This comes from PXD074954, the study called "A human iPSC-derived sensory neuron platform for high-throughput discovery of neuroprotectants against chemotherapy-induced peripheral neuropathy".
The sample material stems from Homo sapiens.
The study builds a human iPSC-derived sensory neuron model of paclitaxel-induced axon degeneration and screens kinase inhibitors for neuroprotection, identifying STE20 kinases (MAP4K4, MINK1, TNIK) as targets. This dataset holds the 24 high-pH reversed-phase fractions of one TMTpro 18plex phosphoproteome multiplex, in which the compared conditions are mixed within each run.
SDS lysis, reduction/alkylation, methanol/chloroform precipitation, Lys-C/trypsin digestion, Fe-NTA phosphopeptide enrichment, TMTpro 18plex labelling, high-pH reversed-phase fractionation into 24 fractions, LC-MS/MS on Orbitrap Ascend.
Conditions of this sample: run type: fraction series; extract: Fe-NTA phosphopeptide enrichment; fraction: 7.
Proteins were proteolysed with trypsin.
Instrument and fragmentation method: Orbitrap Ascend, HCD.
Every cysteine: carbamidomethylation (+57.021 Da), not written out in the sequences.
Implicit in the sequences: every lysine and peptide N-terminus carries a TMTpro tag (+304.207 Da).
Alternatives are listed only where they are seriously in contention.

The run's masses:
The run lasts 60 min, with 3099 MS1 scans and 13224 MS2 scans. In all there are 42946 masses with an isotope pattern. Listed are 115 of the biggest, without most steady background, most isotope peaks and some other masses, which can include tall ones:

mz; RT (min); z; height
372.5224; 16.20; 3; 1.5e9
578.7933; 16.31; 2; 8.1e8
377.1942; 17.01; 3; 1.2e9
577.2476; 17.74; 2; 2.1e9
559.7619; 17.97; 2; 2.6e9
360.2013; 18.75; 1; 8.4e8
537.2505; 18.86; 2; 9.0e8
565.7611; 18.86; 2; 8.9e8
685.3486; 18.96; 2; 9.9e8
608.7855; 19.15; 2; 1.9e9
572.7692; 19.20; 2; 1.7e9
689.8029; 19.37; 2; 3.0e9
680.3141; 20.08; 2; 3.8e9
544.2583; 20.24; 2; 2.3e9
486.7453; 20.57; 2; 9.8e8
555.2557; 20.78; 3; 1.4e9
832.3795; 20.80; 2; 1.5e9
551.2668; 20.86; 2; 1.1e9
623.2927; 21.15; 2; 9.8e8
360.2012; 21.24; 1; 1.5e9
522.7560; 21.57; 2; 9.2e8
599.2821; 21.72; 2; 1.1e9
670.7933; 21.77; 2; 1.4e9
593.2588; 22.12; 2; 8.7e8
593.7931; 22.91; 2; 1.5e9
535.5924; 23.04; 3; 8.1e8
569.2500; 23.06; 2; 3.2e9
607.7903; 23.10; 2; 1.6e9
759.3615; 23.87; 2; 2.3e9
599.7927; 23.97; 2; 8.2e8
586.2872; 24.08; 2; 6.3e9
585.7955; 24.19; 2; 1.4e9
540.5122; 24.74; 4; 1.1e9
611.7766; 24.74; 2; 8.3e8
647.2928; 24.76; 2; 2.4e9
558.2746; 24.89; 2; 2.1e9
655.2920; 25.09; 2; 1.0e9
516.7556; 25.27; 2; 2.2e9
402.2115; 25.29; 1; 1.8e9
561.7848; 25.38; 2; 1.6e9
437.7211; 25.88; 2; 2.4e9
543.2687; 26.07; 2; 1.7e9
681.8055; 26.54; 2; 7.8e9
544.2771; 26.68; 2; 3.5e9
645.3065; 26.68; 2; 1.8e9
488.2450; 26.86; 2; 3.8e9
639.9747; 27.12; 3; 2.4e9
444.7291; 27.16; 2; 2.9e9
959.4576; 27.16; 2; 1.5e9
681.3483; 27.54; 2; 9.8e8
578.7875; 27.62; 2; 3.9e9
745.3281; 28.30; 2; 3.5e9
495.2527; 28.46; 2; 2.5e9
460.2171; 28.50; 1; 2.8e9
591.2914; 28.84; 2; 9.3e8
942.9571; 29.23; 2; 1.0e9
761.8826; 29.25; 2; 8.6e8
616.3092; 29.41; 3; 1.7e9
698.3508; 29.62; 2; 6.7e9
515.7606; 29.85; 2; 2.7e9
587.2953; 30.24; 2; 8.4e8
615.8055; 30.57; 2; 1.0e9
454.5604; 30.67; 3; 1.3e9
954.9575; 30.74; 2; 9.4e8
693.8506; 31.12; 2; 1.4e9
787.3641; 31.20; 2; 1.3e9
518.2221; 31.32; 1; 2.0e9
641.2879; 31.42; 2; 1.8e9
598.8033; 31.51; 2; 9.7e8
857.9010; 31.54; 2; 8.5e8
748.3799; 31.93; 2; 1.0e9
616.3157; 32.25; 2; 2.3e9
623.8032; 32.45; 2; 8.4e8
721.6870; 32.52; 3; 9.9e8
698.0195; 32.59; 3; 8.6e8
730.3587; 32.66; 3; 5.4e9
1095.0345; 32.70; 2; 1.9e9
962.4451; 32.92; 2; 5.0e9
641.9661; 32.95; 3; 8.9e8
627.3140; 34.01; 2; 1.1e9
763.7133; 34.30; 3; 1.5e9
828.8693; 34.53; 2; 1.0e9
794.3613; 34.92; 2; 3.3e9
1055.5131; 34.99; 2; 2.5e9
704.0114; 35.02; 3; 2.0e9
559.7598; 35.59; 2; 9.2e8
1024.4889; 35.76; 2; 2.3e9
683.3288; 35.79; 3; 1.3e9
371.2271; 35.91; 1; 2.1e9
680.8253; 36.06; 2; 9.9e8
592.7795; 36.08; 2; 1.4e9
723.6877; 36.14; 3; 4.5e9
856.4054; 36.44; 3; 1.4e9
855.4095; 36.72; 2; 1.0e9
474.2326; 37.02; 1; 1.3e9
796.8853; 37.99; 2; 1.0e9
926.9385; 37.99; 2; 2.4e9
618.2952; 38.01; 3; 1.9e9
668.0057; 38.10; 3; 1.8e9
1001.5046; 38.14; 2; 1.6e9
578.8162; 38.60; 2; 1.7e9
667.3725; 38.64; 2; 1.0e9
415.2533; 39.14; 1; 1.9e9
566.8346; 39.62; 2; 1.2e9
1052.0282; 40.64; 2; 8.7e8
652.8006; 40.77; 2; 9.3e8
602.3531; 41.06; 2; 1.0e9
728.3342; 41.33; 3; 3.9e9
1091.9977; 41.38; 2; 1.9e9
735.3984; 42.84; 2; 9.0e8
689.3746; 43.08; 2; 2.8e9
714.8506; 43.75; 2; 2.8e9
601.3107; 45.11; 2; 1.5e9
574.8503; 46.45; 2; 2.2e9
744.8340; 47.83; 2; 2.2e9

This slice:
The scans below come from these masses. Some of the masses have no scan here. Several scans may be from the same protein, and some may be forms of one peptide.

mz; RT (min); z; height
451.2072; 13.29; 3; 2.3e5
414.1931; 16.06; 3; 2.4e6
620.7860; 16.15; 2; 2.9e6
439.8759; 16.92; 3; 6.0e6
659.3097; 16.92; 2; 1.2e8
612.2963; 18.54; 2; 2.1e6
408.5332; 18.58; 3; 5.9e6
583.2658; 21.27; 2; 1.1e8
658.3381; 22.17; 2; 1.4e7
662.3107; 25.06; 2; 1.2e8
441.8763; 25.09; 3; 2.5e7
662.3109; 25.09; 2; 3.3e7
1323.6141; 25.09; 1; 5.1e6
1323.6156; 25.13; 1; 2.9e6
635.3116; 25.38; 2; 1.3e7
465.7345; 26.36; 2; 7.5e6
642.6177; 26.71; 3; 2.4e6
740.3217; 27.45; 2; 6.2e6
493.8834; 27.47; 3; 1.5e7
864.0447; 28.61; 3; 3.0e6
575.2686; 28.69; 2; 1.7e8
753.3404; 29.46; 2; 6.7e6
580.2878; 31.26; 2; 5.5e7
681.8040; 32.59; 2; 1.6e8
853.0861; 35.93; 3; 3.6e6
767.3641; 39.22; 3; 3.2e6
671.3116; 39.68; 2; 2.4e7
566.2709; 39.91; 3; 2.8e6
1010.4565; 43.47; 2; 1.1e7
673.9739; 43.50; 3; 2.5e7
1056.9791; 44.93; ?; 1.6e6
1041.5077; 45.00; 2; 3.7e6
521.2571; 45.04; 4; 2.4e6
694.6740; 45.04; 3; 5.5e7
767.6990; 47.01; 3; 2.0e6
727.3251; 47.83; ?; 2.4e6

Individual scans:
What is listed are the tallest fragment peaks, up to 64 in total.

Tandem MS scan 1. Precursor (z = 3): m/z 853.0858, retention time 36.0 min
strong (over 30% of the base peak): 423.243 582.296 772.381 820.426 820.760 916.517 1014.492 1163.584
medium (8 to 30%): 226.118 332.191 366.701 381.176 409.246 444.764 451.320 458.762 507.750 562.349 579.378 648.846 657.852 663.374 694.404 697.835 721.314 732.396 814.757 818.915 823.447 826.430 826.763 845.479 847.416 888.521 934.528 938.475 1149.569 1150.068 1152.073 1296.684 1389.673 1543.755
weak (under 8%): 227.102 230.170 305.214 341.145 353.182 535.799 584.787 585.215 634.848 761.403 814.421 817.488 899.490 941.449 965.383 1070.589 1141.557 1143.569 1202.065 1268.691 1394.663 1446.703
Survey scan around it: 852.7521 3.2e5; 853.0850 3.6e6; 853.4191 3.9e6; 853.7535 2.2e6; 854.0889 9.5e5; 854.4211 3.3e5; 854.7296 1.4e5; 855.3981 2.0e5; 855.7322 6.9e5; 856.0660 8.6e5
Sequence: SRDS[Phospho]LAPGPEPQDEDQK (99%)
Fragment assignments: 226.118 internal PQ; 227.102 internal PE; 305.214 tag ion; 332.191 b3^2; 341.145 internal PQD; 366.701 b4-H3PO4^2; 381.176 internal PGPE; 423.243 b5-H3PO4^2; 451.320 y1; 458.762 b6-H3PO4^2; 507.750 b6^2; 535.799 b8-H3PO4^2; 562.349 y2-NH3; 579.378 y2; 582.296 y7^2; 584.787 b8^2; 585.215 internal PQDED; 648.846 b10-H3PO4^2; 663.374 b3; 694.404 y3; 697.835 b10^2; 732.396 b4-H3PO4; 761.403 b12-H3PO4^2; 772.381 y11^2; 818.915 b13-H3PO4^2; 820.426 precursor-H3PO4^3; 820.760 precursor-H3PO4^3 M+1; 823.447 y4; 845.479 b5-H3PO4; 847.416 precursor-NH3^3; 916.517 b6-H3PO4; 938.475 y5; 1014.492 b6; 1070.589 b8-H3PO4; 1163.584 y7; 1296.684 b10-H3PO4; 1389.673 y9; 1394.663 b10; 1446.703 y10; 1543.755 y11

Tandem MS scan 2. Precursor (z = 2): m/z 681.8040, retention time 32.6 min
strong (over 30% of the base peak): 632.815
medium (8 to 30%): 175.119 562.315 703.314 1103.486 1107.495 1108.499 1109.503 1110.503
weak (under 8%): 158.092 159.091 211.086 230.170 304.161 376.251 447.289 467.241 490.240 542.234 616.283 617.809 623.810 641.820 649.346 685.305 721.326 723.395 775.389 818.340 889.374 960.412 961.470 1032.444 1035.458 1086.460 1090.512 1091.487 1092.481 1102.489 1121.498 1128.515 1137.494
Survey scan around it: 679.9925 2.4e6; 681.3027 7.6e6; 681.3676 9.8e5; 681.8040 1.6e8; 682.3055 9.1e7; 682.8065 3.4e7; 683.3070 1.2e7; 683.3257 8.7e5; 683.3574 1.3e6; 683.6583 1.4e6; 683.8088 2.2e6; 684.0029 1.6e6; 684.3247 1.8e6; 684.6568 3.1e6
Sequence: AADSGS[Phospho]WER (98%)
Fragment assignments: 158.092 y1-NH3; 159.091 imm. W; 175.119 y1; 304.161 y2; 376.251 b1; 447.289 b2; 490.240 y3; 562.315 b3; 616.283 y5-H3PO4; 632.815 precursor-H3PO4^2; 649.346 b4; 703.314 y6-H3PO4; 775.389 b6-H3PO4; 818.340 y7-H3PO4; 889.374 y8-H3PO4; 961.470 b7-H3PO4; 1090.512 b8-H3PO4

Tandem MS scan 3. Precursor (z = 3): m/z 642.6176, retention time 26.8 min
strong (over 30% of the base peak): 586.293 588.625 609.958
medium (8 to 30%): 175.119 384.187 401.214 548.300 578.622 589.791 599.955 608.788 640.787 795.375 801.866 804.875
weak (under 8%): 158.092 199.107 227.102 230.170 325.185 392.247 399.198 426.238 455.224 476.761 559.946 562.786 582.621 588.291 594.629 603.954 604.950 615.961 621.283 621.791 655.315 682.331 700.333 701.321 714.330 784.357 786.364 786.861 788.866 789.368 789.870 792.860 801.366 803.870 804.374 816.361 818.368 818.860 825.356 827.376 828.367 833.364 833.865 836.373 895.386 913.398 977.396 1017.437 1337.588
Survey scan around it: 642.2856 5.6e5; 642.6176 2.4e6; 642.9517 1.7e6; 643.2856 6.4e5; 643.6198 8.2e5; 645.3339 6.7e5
Sequence: SSS[Phospho]FREM[Oxidation]DGQPER (55%); SS[Phospho]SFREM[Oxidation]DGQPER (35%); S[Phospho]SSFREM[Oxidation]DGQPER (5%)
Fragment assignments under the best match: 158.092 y1-NH3; 175.119 y1; 384.187 y3-NH3; 392.247 b1; 401.214 y3; 426.238 b5-H3PO4^2; 548.300 b3-H3PO4; 586.293 y5; 608.788 y10-CH4SO^2; 609.958 precursor-H3PO4^3; 621.283 precursor-CH4SO^3; 621.791 b8-H3PO4^2; 640.787 y10^2; 701.321 y6; 714.330 b10-H3PO4^2; 784.357 y7-CH4SO; 827.376 b12-H3PO4^2; 913.398 y8-CH4SO; 977.396 y8

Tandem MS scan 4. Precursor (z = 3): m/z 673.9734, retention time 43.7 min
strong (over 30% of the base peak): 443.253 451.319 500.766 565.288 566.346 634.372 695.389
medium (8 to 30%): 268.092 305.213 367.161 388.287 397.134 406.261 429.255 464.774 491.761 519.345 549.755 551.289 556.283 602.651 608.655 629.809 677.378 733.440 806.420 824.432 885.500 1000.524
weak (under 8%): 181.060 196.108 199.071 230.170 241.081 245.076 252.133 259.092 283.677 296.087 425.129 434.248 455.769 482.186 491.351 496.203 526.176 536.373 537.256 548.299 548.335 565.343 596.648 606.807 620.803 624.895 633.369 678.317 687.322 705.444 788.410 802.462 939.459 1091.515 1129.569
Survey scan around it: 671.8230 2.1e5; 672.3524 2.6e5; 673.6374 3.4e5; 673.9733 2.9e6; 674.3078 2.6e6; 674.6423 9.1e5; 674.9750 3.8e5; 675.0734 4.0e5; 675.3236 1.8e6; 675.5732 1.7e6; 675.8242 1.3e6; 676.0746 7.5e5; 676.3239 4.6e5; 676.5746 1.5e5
Sequence: TLDVS[Phospho]T[Phospho]DEEDK (99%)
Fragment assignments: 241.081 internal EE-H2O; 245.076 internal DE; 259.092 internal EE; 283.677 y2^2; 305.213 tag ion; 406.261 b1; 451.319 y1; 491.351 a2; 519.345 b2; 548.335 y2-H2O; 566.346 y2; 634.372 b3; 677.378 y3-H2O; 695.389 y3; 705.444 a4; 733.440 b4; 802.462 b5-H3PO4; 806.420 y4-H2O; 824.432 y4; 939.459 y5

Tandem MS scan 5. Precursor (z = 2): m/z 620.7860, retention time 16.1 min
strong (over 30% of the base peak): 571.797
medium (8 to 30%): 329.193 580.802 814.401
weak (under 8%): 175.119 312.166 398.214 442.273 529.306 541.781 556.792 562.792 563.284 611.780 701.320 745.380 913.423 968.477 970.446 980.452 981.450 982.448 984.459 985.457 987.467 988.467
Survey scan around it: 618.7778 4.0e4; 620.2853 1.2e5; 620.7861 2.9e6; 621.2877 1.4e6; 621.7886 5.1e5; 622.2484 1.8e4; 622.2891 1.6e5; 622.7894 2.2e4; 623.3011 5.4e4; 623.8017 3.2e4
Sequence: HSSES[Phospho]PGR (99%)
Fragment assignments: 175.119 y1; 312.166 y3-NH3; 329.193 y3; 398.214 y4-H3PO4; 442.273 b1; 529.306 b2; 571.797 precursor-H3PO4^2; 611.780 precursor-H2O^2; 701.320 y7-H3PO4; 745.380 b4; 814.401 b5-H3PO4; 968.477 b7-H3PO4

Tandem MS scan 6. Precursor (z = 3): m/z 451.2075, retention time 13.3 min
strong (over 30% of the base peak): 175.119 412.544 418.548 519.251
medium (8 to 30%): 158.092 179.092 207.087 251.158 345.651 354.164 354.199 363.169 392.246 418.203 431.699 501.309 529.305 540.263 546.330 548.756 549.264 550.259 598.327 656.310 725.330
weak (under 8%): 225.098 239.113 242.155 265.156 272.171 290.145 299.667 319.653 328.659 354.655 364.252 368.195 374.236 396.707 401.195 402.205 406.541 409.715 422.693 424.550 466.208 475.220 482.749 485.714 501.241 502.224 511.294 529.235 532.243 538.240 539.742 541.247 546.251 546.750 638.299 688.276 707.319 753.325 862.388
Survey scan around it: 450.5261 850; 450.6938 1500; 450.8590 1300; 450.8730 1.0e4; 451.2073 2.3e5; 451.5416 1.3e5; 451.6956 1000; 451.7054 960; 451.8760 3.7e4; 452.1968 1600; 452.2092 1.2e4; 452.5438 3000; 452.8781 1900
Sequence: SHS[Phospho]HTQDR (99%)
Fragment assignments: 158.092 y1-NH3; 175.119 y1; 239.113 internal HT; 265.156 b2^2; 290.145 y2; 299.667 b3-H3PO4^2; 319.653 y5-H2O^2; 328.659 y5^2; 363.169 y6-H3PO4^2; 364.252 a1; 368.195 b4-H3PO4^2; 392.246 b1; 418.203 y3; 418.548 precursor-H3PO4^3; 431.699 y7-H3PO4^2; 482.749 b6-H3PO4^2; 501.241 y4-H2O; 501.309 a2; 502.224 y4-NH3; 511.294 b2-H2O; 519.251 y4; 529.305 b2; 540.263 b7-H3PO4^2; 598.327 b3-H3PO4; 638.299 y5-H2O; 656.310 y5; 725.330 y6-H3PO4; 862.388 y7-H3PO4

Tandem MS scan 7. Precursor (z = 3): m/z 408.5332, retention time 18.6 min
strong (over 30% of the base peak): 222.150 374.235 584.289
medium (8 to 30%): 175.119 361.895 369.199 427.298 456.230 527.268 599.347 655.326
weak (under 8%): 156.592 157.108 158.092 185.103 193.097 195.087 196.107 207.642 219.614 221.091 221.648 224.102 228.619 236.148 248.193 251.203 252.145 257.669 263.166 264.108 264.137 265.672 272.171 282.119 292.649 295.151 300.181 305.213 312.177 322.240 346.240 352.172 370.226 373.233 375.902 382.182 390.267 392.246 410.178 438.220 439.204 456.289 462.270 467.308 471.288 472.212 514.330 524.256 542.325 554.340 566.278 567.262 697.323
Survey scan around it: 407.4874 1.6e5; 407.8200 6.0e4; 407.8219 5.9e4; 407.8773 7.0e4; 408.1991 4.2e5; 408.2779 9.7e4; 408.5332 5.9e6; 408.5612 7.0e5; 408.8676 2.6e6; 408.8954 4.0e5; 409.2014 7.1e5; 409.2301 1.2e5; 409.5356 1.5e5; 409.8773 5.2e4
Sequence: S[Phospho]PAGASGHR (99%)
Fragment assignments: 156.592 y2^2; 157.108 y1-H2O; 158.092 y1-NH3; 175.119 y1; 185.103 y3^2; 195.087 internal GH; 219.614 y4-H2O^2; 228.619 y4^2; 264.108 internal SGH-H2O; 264.137 y5^2; 282.119 internal SGH; 292.649 y6^2; 295.151 y2-NH3; 305.213 tag ion; 312.177 y2; 352.172 y3-NH3; 369.199 y3; 438.220 y4-H2O; 439.204 y4-NH3; 456.230 y4; 471.288 b2-H3PO4; 472.212 b1; 527.268 y5; 542.325 b3-H3PO4; 566.278 y6-H2O; 567.262 y6-NH3; 584.289 y6; 599.347 b4-H3PO4; 655.326 y7; 697.323 b4

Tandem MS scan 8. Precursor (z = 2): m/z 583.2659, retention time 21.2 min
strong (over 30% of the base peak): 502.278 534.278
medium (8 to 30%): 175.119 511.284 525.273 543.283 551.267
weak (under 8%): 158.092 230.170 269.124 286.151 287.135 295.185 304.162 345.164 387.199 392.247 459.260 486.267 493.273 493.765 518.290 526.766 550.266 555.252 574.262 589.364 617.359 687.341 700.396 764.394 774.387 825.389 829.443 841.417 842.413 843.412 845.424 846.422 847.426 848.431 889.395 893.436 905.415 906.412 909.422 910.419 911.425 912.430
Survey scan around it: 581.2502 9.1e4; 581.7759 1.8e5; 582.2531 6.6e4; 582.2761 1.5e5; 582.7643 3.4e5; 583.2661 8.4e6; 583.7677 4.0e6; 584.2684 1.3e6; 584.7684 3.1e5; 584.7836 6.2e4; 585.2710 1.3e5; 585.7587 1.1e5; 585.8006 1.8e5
Sequence: SGS[Phospho]VM[Oxidation]ER (95%)
Fragment assignments: 158.092 y1-NH3; 175.119 y1; 286.151 y2-H2O; 287.135 y2-NH3; 304.162 y2; 387.199 y3-CH4SO; 392.247 b1; 486.267 y4-CH4SO; 518.290 b3-H3PO4; 534.278 precursor-H3PO4^2; 550.266 y4; 551.267 precursor-CH4SO^2; 574.262 precursor-H2O^2; 617.359 b4-H3PO4; 764.394 b5-H3PO4; 893.436 b6-H3PO4

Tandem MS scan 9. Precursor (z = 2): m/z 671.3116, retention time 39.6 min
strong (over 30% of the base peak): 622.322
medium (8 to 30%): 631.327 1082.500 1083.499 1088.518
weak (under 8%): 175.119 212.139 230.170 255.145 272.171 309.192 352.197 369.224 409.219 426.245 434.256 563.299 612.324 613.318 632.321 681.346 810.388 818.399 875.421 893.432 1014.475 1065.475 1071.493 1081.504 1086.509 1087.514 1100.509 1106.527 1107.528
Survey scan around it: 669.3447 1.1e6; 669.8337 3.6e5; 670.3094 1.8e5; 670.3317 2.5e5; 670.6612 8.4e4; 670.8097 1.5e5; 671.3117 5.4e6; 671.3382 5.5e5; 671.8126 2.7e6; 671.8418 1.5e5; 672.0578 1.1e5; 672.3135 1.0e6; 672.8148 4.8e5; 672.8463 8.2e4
Sequence: EES[Phospho]WGPPR (99%)
Fragment assignments: 175.119 y1; 255.145 y2-NH3; 272.171 y2; 352.197 y3-NH3; 369.224 y3; 409.219 y4-NH3; 426.245 y4; 434.256 b1; 563.299 b2; 612.324 y5; 622.322 precursor-H3PO4^2; 632.321 b3-H3PO4; 681.346 y6-H3PO4; 810.388 y7-H3PO4; 818.399 b4-H3PO4; 875.421 b5-H3PO4

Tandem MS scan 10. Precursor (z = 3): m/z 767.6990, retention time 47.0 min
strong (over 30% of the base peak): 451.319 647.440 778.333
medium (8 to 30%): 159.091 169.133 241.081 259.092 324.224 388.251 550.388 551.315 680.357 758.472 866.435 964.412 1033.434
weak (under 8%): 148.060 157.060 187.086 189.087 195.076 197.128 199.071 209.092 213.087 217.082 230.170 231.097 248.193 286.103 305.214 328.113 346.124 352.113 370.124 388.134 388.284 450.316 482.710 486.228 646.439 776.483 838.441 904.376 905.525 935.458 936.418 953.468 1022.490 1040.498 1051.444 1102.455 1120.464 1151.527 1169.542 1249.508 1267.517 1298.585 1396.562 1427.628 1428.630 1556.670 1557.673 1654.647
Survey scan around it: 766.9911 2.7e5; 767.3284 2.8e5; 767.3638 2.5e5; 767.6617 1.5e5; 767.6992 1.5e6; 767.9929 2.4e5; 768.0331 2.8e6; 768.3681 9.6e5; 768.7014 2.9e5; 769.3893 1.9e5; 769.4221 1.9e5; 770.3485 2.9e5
Sequence: T[Phospho]YEWSSEEEEPVK (99%)
Fragment assignments: 159.091 imm. W; 169.133 internal PV-CO; 189.087 internal SE-CO; 197.128 internal PV; 199.071 internal SE-H2O; 217.082 internal SE; 231.097 internal EE-CO; 241.081 internal EE-H2O; 259.092 internal EE; 305.214 tag ion; 324.224 y3^2; 328.113 internal SEE-H2O; 346.124 internal SEE; 370.124 internal EEE-H2O; 388.134 internal EEE; 451.319 y1; 486.228 b1; 550.388 y2; 551.315 b2-H3PO4; 647.440 y3; 680.357 b3-H3PO4; 758.472 y4-H2O; 776.483 y4; 778.333 b3; 866.435 b4-H3PO4; 905.525 y5; 936.418 a4; 953.468 b5-H3PO4; 964.412 b4; 1033.434 b5-H2O; 1040.498 b6-H3PO4; 1051.444 b5; 1120.464 b6-H2O; 1169.542 b7-H3PO4; 1249.508 b7-H2O; 1267.517 b7; 1298.585 b8-H3PO4; 1396.562 b8; 1427.628 b9-H3PO4; 1428.630 b9-H3PO4 M+1; 1556.670 b10-H3PO4; 1557.673 b10-H3PO4 M+1; 1654.647 b10

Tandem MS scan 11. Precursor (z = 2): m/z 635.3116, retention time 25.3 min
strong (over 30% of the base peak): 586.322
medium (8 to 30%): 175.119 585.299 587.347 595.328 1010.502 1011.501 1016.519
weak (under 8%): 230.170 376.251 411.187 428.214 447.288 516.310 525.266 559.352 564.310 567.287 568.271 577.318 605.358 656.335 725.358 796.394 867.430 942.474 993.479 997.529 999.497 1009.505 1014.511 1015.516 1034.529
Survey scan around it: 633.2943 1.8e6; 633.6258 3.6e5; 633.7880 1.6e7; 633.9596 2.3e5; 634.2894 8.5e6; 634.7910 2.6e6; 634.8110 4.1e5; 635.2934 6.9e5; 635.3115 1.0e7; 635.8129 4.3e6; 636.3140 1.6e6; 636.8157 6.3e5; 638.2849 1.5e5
Sequence: AAS[Phospho]APPTDR (99%)
Fragment assignments: 175.119 y1; 376.251 b1; 411.187 internal PPTD; 447.288 b2; 516.310 b3-H3PO4; 567.287 y5-H2O; 568.271 y5-NH3; 585.299 y5; 586.322 precursor-H3PO4^2; 587.347 b4-H3PO4; 656.335 y6; 725.358 y7-H3PO4; 796.394 y8-H3PO4; 997.529 b8-H3PO4

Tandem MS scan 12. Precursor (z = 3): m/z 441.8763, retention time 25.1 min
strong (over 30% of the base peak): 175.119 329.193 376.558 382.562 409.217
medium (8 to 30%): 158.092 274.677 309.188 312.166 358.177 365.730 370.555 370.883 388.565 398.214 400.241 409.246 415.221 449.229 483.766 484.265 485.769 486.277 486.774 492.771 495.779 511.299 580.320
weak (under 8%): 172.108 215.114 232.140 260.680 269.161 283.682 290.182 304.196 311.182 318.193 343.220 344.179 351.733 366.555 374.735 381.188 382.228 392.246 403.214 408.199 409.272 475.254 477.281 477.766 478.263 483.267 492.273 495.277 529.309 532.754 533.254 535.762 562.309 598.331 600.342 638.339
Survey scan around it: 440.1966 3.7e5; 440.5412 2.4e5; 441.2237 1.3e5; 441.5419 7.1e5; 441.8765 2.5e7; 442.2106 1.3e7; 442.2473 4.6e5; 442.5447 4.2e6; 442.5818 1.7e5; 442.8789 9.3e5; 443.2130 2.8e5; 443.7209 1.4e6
Sequence: SRS[Phospho]LS[Phospho]PGR (85%); S[Phospho]RSLS[Phospho]PGR (10%)
Fragment assignments under the best match: 158.092 y1-NH3; 175.119 y1; 215.114 y2-NH3; 232.140 y2; 274.677 b2^2; 309.188 b3-H3PO4^2; 311.182 y3-H2O; 312.166 y3-NH3; 329.193 y3; 358.177 b3^2; 365.730 b4-H3PO4^2; 392.246 b1; 398.214 y4-H3PO4; 409.217 precursor-H3PO4^3; 449.229 b5-H3PO4^2; 511.299 y5-H3PO4

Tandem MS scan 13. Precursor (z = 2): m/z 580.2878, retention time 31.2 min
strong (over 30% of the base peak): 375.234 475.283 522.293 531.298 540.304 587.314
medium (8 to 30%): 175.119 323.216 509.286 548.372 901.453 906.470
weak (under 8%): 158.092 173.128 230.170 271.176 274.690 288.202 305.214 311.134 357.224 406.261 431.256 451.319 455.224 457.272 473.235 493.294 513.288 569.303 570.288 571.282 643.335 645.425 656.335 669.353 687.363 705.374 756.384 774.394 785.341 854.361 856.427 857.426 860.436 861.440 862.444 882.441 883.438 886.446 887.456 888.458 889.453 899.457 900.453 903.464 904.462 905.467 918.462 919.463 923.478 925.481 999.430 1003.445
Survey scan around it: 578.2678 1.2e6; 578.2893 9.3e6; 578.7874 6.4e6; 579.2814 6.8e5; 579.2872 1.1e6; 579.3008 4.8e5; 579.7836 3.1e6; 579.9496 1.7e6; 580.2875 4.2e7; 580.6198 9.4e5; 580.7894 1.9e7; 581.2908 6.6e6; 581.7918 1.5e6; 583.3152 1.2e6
Sequence: TS[Phospho]PDSLR (99%)
Fragment assignments: 158.092 y1-NH3; 175.119 y1; 271.176 y2-NH3; 288.202 y2; 305.214 tag ion; 357.224 y3-H2O; 375.234 y3; 406.261 b1; 473.235 y4-NH3; 475.283 b2-H3PO4; 531.298 precursor-H3PO4^2; 569.303 y5-H2O; 570.288 y5-NH3; 571.282 precursor-H2O^2; 587.314 y5; 656.335 y6-H3PO4; 687.363 b4-H3PO4; 774.394 b5-H3PO4; 785.341 b4; 854.361 b5-H2O

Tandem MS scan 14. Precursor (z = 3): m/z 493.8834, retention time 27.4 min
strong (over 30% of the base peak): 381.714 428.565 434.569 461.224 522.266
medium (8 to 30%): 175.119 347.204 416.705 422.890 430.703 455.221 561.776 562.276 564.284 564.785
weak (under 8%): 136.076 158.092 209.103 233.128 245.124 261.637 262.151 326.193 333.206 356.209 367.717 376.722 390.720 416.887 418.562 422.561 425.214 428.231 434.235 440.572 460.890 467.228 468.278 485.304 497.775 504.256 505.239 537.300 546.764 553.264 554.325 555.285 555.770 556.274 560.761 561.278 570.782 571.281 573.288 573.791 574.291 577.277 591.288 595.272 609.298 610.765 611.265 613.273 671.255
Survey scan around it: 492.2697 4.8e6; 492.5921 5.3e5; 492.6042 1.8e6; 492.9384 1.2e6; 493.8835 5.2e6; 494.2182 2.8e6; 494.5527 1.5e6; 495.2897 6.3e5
Sequence: YS[Phospho]RS[Phospho]PYSR (99%)
Fragment assignments: 136.076 imm. Y; 158.092 y1-NH3; 175.119 y1; 245.124 y2-NH3; 261.637 y4^2; 262.151 y2; 347.204 b3-H3PO4^2; 425.214 y3; 430.703 b4-H3PO4^2; 461.224 precursor-H3PO4^3; 468.278 b1; 504.256 y4-H2O; 505.239 y4-NH3; 522.266 y4; 537.300 b2-H3PO4; 560.761 b6-H3PO4^2; 591.288 y5-H3PO4; 671.255 y5-H2O

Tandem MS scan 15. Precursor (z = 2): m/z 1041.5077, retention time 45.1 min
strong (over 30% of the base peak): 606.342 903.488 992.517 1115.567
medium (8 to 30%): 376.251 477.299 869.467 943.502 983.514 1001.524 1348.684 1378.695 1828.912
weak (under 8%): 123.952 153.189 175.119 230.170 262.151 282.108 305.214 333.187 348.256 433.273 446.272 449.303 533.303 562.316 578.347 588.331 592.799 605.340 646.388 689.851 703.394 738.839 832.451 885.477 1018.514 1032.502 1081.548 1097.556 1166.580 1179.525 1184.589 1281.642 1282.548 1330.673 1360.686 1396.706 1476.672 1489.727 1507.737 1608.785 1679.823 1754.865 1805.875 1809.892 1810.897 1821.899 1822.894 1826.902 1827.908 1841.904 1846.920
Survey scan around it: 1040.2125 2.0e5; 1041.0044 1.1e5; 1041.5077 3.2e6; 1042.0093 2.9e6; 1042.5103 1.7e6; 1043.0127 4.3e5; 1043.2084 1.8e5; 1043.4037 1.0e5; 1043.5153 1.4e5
Sequence: ATEPPS[Phospho]PDAGELSLASR (99%)
Fragment assignments: 175.119 y1; 262.151 y2; 305.214 tag ion; 333.187 y3; 348.256 a1; 376.251 b1; 446.272 y4; 449.303 a2; 477.299 b2; 533.303 y5; 578.347 a3; 588.331 b3-H2O; 592.799 y12-H3PO4^2; 606.342 b3; 646.388 y6; 689.851 y14-H3PO4^2; 703.394 b4; 738.839 y14^2; 832.451 y8; 869.467 b6-H3PO4; 885.477 y9-H2O; 903.488 y9; 992.517 precursor-H3PO4^2; 1018.514 y10; 1032.502 precursor-H2O^2; 1081.548 b8-H3PO4; 1097.556 y11-H2O; 1115.567 y11; 1179.525 b8; 1184.589 y12-H3PO4; 1281.642 y13-H3PO4; 1378.695 y14-H3PO4; 1476.672 y14; 1507.737 y15-H3PO4; 1608.785 y16-H3PO4

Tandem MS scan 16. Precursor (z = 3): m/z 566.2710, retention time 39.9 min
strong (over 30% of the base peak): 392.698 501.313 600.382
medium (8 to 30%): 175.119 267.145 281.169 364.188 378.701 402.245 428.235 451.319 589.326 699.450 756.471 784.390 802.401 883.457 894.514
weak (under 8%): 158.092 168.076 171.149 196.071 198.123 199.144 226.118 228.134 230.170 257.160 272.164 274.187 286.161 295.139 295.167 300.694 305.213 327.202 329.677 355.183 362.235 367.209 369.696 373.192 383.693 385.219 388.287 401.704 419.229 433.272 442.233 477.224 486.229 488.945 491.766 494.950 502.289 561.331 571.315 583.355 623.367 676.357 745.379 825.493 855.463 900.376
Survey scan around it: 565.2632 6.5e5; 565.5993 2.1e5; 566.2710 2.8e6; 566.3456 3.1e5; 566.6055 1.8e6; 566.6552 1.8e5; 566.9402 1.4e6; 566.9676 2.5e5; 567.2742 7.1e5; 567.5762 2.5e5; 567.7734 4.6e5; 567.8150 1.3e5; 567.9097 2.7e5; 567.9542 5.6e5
Sequence: GAS[Phospho]SSS[Phospho]GVVVQVR (80%); GASS[Phospho]SS[Phospho]GVVVQVR (15%)
Fragment assignments under the best match: 158.092 y1-NH3; 171.149 internal VV-CO; 175.119 y1; 199.144 internal VV; 228.134 internal VQ; 257.160 y2-NH3; 274.187 y2; 300.694 y5^2; 305.213 tag ion; 327.202 internal VVQ; 362.235 b1; 385.219 y3-NH3; 402.245 y3; 433.272 b2; 501.313 y4; 502.289 b3-H3PO4; 583.355 y5-NH3; 589.326 b4-H3PO4; 600.382 y5; 676.357 b5-H3PO4; 699.450 y6; 756.471 y7; 825.493 y8-H3PO4; 900.376 b7-H3PO4

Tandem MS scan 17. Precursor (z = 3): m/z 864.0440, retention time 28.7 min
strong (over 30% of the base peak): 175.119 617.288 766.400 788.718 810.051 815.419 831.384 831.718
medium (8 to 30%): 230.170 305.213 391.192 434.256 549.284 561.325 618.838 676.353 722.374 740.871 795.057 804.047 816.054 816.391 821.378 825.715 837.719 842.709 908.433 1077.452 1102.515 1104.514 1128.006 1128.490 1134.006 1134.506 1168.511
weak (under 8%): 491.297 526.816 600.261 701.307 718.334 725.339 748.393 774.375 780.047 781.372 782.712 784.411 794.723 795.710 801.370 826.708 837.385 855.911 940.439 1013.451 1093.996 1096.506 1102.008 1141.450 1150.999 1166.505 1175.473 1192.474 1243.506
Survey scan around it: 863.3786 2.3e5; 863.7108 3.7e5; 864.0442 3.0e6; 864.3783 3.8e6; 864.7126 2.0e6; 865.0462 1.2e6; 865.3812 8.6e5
Sequence: EDKAS[Phospho]DDEM[Oxidation]M[Oxidation]TPESER (99%)
Fragment assignments: 175.119 y1; 305.213 tag ion; 391.192 y3; 434.256 b1; 491.297 b3^2; 526.816 b4^2; 549.284 b2; 561.325 b5-H3PO4^2; 600.261 y5-NH3; 617.288 y5; 618.838 b6-H3PO4^2; 676.353 b7-H3PO4^2; 701.307 y6-NH3; 718.334 y6; 725.339 b7^2; 740.871 b8-H3PO4^2; 801.370 y7-CH4SO; 831.384 precursor-H3PO4^3; 831.718 precursor-H3PO4^3 M+1; 842.709 precursor-CH4SO^3; 1077.452 y9-CH4SO; 1141.450 y9; 1192.474 y10-CH4SO

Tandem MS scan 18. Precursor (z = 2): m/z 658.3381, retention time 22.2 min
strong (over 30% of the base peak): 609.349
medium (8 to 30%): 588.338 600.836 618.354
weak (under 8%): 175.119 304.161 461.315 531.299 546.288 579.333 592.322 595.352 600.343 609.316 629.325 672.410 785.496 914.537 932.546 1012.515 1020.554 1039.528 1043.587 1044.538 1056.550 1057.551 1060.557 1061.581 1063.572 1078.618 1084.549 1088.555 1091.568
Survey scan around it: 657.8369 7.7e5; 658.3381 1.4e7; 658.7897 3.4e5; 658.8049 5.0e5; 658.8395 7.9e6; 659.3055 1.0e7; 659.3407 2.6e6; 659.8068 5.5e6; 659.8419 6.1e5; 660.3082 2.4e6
Sequence: RQT[Phospho]IEER (99%)
Fragment assignments: 175.119 y1; 304.161 y2; 461.315 b1; 546.288 y4; 609.349 precursor-H3PO4^2; 629.325 y5-H3PO4; 672.410 b3-H3PO4; 785.496 b4-H3PO4; 914.537 b5-H3PO4; 1012.515 b5; 1043.587 b6-H3PO4

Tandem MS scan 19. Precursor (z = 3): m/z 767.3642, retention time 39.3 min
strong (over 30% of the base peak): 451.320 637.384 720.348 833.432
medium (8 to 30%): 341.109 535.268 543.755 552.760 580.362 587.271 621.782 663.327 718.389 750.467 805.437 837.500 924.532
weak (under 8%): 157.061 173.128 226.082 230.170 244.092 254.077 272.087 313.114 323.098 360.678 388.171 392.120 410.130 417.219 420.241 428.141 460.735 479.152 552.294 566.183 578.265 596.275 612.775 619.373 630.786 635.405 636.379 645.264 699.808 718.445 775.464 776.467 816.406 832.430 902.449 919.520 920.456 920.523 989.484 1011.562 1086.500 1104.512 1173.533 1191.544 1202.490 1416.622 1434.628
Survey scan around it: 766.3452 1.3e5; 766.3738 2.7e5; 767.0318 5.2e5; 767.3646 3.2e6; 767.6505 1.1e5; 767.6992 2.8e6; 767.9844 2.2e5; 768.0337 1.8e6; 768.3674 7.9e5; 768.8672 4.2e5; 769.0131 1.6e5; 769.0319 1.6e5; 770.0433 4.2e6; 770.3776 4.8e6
Sequence: DDQGLSS[Phospho]DSSSSLGEK (95%)
Fragment assignments: 244.092 internal DQ; 420.241 b1; 451.320 y1; 535.268 b2; 580.362 y2; 619.373 y3-H2O; 637.384 y3; 663.327 b3; 720.348 b4; 750.467 y4; 805.437 a5; 816.406 b5-NH3; 833.432 b5; 837.500 y5; 902.449 b6-H2O; 920.456 b6; 924.532 y6; 989.484 b7-H3PO4; 1011.562 y7; 1104.512 b8-H3PO4; 1191.544 b9-H3PO4; 1202.490 b8

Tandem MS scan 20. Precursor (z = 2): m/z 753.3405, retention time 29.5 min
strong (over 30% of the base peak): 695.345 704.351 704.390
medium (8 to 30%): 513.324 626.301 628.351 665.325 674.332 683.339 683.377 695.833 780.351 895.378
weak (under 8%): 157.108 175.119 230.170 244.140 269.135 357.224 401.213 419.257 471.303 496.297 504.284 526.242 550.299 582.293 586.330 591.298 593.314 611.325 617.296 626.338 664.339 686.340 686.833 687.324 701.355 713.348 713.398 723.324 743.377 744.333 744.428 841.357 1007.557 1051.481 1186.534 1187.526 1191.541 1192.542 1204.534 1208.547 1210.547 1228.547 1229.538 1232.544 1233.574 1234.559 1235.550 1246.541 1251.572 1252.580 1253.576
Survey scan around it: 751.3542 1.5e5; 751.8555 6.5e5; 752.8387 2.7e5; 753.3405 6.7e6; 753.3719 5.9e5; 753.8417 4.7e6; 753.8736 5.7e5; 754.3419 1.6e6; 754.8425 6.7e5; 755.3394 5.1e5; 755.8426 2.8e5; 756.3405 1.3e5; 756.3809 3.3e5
Sequence: NMDDDRLS[Phospho]R (99%)
Fragment assignments: 157.108 y1-H2O; 175.119 y1; 244.140 y2-H3PO4; 357.224 y3-H3PO4; 419.257 b1; 513.324 y4-H3PO4; 526.242 b6^2; 550.299 b2; 617.296 b8-H3PO4^2; 628.351 y5-H3PO4; 665.325 b3; 704.351 precursor-H3PO4^2; 743.377 y6-H3PO4; 744.333 precursor-H2O^2; 780.351 b4; 841.357 y6; 895.378 b5; 1051.481 b6; 1233.574 b8-H3PO4

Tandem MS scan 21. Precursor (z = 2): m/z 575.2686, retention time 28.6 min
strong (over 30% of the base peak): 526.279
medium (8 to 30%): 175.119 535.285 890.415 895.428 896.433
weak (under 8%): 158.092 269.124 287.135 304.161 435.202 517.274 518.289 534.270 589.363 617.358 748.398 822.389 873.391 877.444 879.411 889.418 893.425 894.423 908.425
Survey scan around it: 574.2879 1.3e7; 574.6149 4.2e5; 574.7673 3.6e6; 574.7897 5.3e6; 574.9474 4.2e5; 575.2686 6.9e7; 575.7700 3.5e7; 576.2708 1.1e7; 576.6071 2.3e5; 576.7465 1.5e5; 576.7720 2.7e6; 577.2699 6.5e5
Relative to scan 8, this peptide measures about 15.99 Da lighter. Recurring here: that scan's y1 and y2. Moved by the same mass: that scan's y4 to 534.270.
Sequence: S[Phospho]GSVMER (55%); SGS[Phospho]VMER (45%)
Fragment assignments under the best match: 158.092 y1-NH3; 175.119 y1; 287.135 y2-NH3; 304.161 y2; 435.202 y3; 518.289 b3-H3PO4; 526.279 precursor-H3PO4^2; 534.270 y4; 617.358 b4-H3PO4; 748.398 b5-H3PO4; 877.444 b6-H3PO4

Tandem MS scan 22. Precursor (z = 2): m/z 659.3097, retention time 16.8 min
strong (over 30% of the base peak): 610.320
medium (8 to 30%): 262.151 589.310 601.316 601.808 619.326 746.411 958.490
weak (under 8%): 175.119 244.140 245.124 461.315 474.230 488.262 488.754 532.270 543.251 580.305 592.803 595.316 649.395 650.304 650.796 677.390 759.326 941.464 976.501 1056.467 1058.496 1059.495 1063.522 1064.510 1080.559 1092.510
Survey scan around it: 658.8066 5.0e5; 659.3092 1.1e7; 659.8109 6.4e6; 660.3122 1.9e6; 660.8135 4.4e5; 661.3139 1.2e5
Sequence: RSES[Phospho]PDSR (99%)
Fragment assignments: 175.119 y1; 244.140 y2-H2O; 245.124 y2-NH3; 262.151 y2; 461.315 b1; 474.230 y4; 543.251 y5-H3PO4; 610.320 precursor-H3PO4^2; 649.395 a3; 650.304 precursor-H2O^2; 650.796 precursor-NH3^2; 677.390 b3; 746.411 b4-H3PO4; 759.326 y7-H3PO4; 958.490 b6-H3PO4; 1056.467 b6

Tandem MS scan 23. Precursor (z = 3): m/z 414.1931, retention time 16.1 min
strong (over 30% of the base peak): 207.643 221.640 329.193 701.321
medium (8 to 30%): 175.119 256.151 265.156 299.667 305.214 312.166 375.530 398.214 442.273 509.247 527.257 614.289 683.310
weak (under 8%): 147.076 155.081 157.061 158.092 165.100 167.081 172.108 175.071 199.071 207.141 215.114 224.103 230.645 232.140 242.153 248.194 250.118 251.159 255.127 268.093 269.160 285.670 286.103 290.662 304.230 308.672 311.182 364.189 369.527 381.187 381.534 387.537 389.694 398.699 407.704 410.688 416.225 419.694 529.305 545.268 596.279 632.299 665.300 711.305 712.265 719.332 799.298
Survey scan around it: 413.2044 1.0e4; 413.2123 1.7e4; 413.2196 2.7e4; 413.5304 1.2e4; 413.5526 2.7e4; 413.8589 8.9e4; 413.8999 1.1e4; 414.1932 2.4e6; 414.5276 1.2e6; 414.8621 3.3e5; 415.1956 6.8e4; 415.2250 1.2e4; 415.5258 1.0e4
The same neutral mass as scan 5, in a different charge state and at about the same time. A modification may sit on another residue here, which would move the fragments between the two sites. Shared peaks include scan 5's b1, b2, y1 and y3.
Sequence: HSS[Phospho]ESPGR (95%)
Fragment assignments: 155.081 internal PG; 158.092 y1-NH3; 165.100 y3^2; 175.119 y1; 215.114 y2-NH3; 221.640 b1^2; 232.140 y2; 256.151 b2-H2O^2; 265.156 b2^2; 299.667 b3-H3PO4^2; 305.214 tag ion; 311.182 y3-H2O; 312.166 y3-NH3; 329.193 y3; 364.189 b4-H3PO4^2; 381.534 precursor-H3PO4^3; 398.214 y4-H2O; 407.704 b5-H3PO4^2; 416.225 y4; 442.273 b1; 527.257 y5-H2O; 529.305 b2; 545.268 y5; 614.289 y6-H3PO4; 701.321 y7-H3PO4; 712.265 y6; 799.298 y7

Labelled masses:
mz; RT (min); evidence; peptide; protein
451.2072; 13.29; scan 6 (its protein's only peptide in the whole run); SHS[Phospho]HTQDR; STOX2 (rests on one peptide)
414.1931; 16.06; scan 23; HSS[Phospho]ESPGR; ABL1
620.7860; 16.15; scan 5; HSSES[Phospho]PGR; ABL1
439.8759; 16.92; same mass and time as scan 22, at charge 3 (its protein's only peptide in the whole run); RSES[Phospho]PDSR; KLF12 (rests on one peptide)
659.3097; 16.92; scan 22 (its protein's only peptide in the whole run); RSES[Phospho]PDSR; KLF12 (rests on one peptide)
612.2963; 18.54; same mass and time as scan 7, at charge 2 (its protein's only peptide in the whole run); S[Phospho]PAGASGHR; HABP4 (rests on one peptide)
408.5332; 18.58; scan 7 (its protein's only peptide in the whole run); S[Phospho]PAGASGHR; HABP4 (rests on one peptide)
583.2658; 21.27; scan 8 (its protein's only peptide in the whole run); SGS[Phospho]VM[Oxidation]ER; TRAPPC14 (rests on one peptide)
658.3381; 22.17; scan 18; RQT[Phospho]IEER; EIF3A
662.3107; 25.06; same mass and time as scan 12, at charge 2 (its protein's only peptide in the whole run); SRS[Phospho]LS[Phospho]PGR (site uncertain); MAST3 (or a close relative) (rests on one peptide)
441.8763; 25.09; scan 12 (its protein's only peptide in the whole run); SRS[Phospho]LS[Phospho]PGR (site uncertain); MAST3 (or a close relative) (rests on one peptide)
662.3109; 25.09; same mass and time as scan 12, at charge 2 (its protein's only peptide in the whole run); SRS[Phospho]LS[Phospho]PGR (site uncertain); MAST3 (or a close relative) (rests on one peptide)
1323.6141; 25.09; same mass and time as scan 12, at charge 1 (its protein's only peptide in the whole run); SRS[Phospho]LS[Phospho]PGR (site uncertain); MAST3 (or a close relative) (rests on one peptide)
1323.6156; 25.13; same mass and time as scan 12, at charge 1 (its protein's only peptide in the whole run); SRS[Phospho]LS[Phospho]PGR (site uncertain); MAST3 (or a close relative) (rests on one peptide)
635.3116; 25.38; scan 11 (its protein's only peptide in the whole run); AAS[Phospho]APPTDR; PROB1 (rests on one peptide)
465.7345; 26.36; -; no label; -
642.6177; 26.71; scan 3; SSS[Phospho]FREM[Oxidation]DGQPER (site uncertain); ABL1
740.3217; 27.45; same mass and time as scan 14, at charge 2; YS[Phospho]RS[Phospho]PYSR; SRSF8
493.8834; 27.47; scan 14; YS[Phospho]RS[Phospho]PYSR; SRSF8
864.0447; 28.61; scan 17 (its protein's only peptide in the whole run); EDKAS[Phospho]DDEM[Oxidation]M[Oxidation]TPESER; ZBTB18 (rests on one peptide)
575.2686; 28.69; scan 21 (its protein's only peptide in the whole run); S[Phospho]GSVMER (site uncertain); TRAPPC14 (rests on one peptide)
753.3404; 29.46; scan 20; NMDDDRLS[Phospho]R; EIF3A
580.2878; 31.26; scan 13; TS[Phospho]PDSLR; SRSF8 (or a close relative)
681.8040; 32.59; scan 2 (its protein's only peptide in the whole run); AADSGS[Phospho]WER; KAZN (rests on one peptide)
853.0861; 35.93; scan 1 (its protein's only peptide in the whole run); SRDS[Phospho]LAPGPEPQDEDQK; ARHGEF10 (rests on one peptide)
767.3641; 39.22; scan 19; DDQGLSS[Phospho]DSSSSLGEK; GCFC2 (or a close relative)
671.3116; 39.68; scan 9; EES[Phospho]WGPPR; EIF3A
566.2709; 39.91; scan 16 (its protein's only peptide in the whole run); GAS[Phospho]SSS[Phospho]GVVVQVR (site uncertain); STUM (rests on one peptide)
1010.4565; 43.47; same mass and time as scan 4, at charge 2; TLDVS[Phospho]T[Phospho]DEEDK; GCFC2 (or a close relative)
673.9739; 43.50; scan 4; TLDVS[Phospho]T[Phospho]DEEDK; GCFC2 (or a close relative)
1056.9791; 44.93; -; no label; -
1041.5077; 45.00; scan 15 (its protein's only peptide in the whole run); ATEPPS[Phospho]PDAGELSLASR; SUPV3L1 (rests on one peptide)
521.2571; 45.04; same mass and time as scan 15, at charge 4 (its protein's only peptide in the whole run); ATEPPS[Phospho]PDAGELSLASR; SUPV3L1 (rests on one peptide)
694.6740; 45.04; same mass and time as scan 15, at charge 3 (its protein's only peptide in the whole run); ATEPPS[Phospho]PDAGELSLASR; SUPV3L1 (rests on one peptide)
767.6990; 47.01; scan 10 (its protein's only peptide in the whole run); T[Phospho]YEWSSEEEEPVK; ATL1 (rests on one peptide)
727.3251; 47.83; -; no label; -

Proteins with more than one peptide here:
- Scans 3, 5 and 23: 2 peptides of Tyrosine-protein kinase ABL1 (ABL1, P00519). These scans cover residues 618-630 and 880-887 of its 1130 residues.
- Scans 4 and 19: 2 peptides of Isoform 3 of Intron Large complex component GCFC2 (GCFC2, P16383-3). These scans cover residues 92-102 and 111-126 of its 215 residues. Each could also come from a close relative.
- Scans 9, 18 and 20: 3 peptides of Eukaryotic translation initiation factor 3 subunit A (EIF3A, Q14152). These scans cover residues 572-578, 1142-1150 and 1186-1193 of its 1382 residues.
- Scans 13 and 14: 2 peptides of Serine/arginine-rich splicing factor 8 (SRSF8, Q9BRL6). These scans cover residues 25-31 and 155-162 of its 282 residues. 1 of the peptides could also come from a close relative.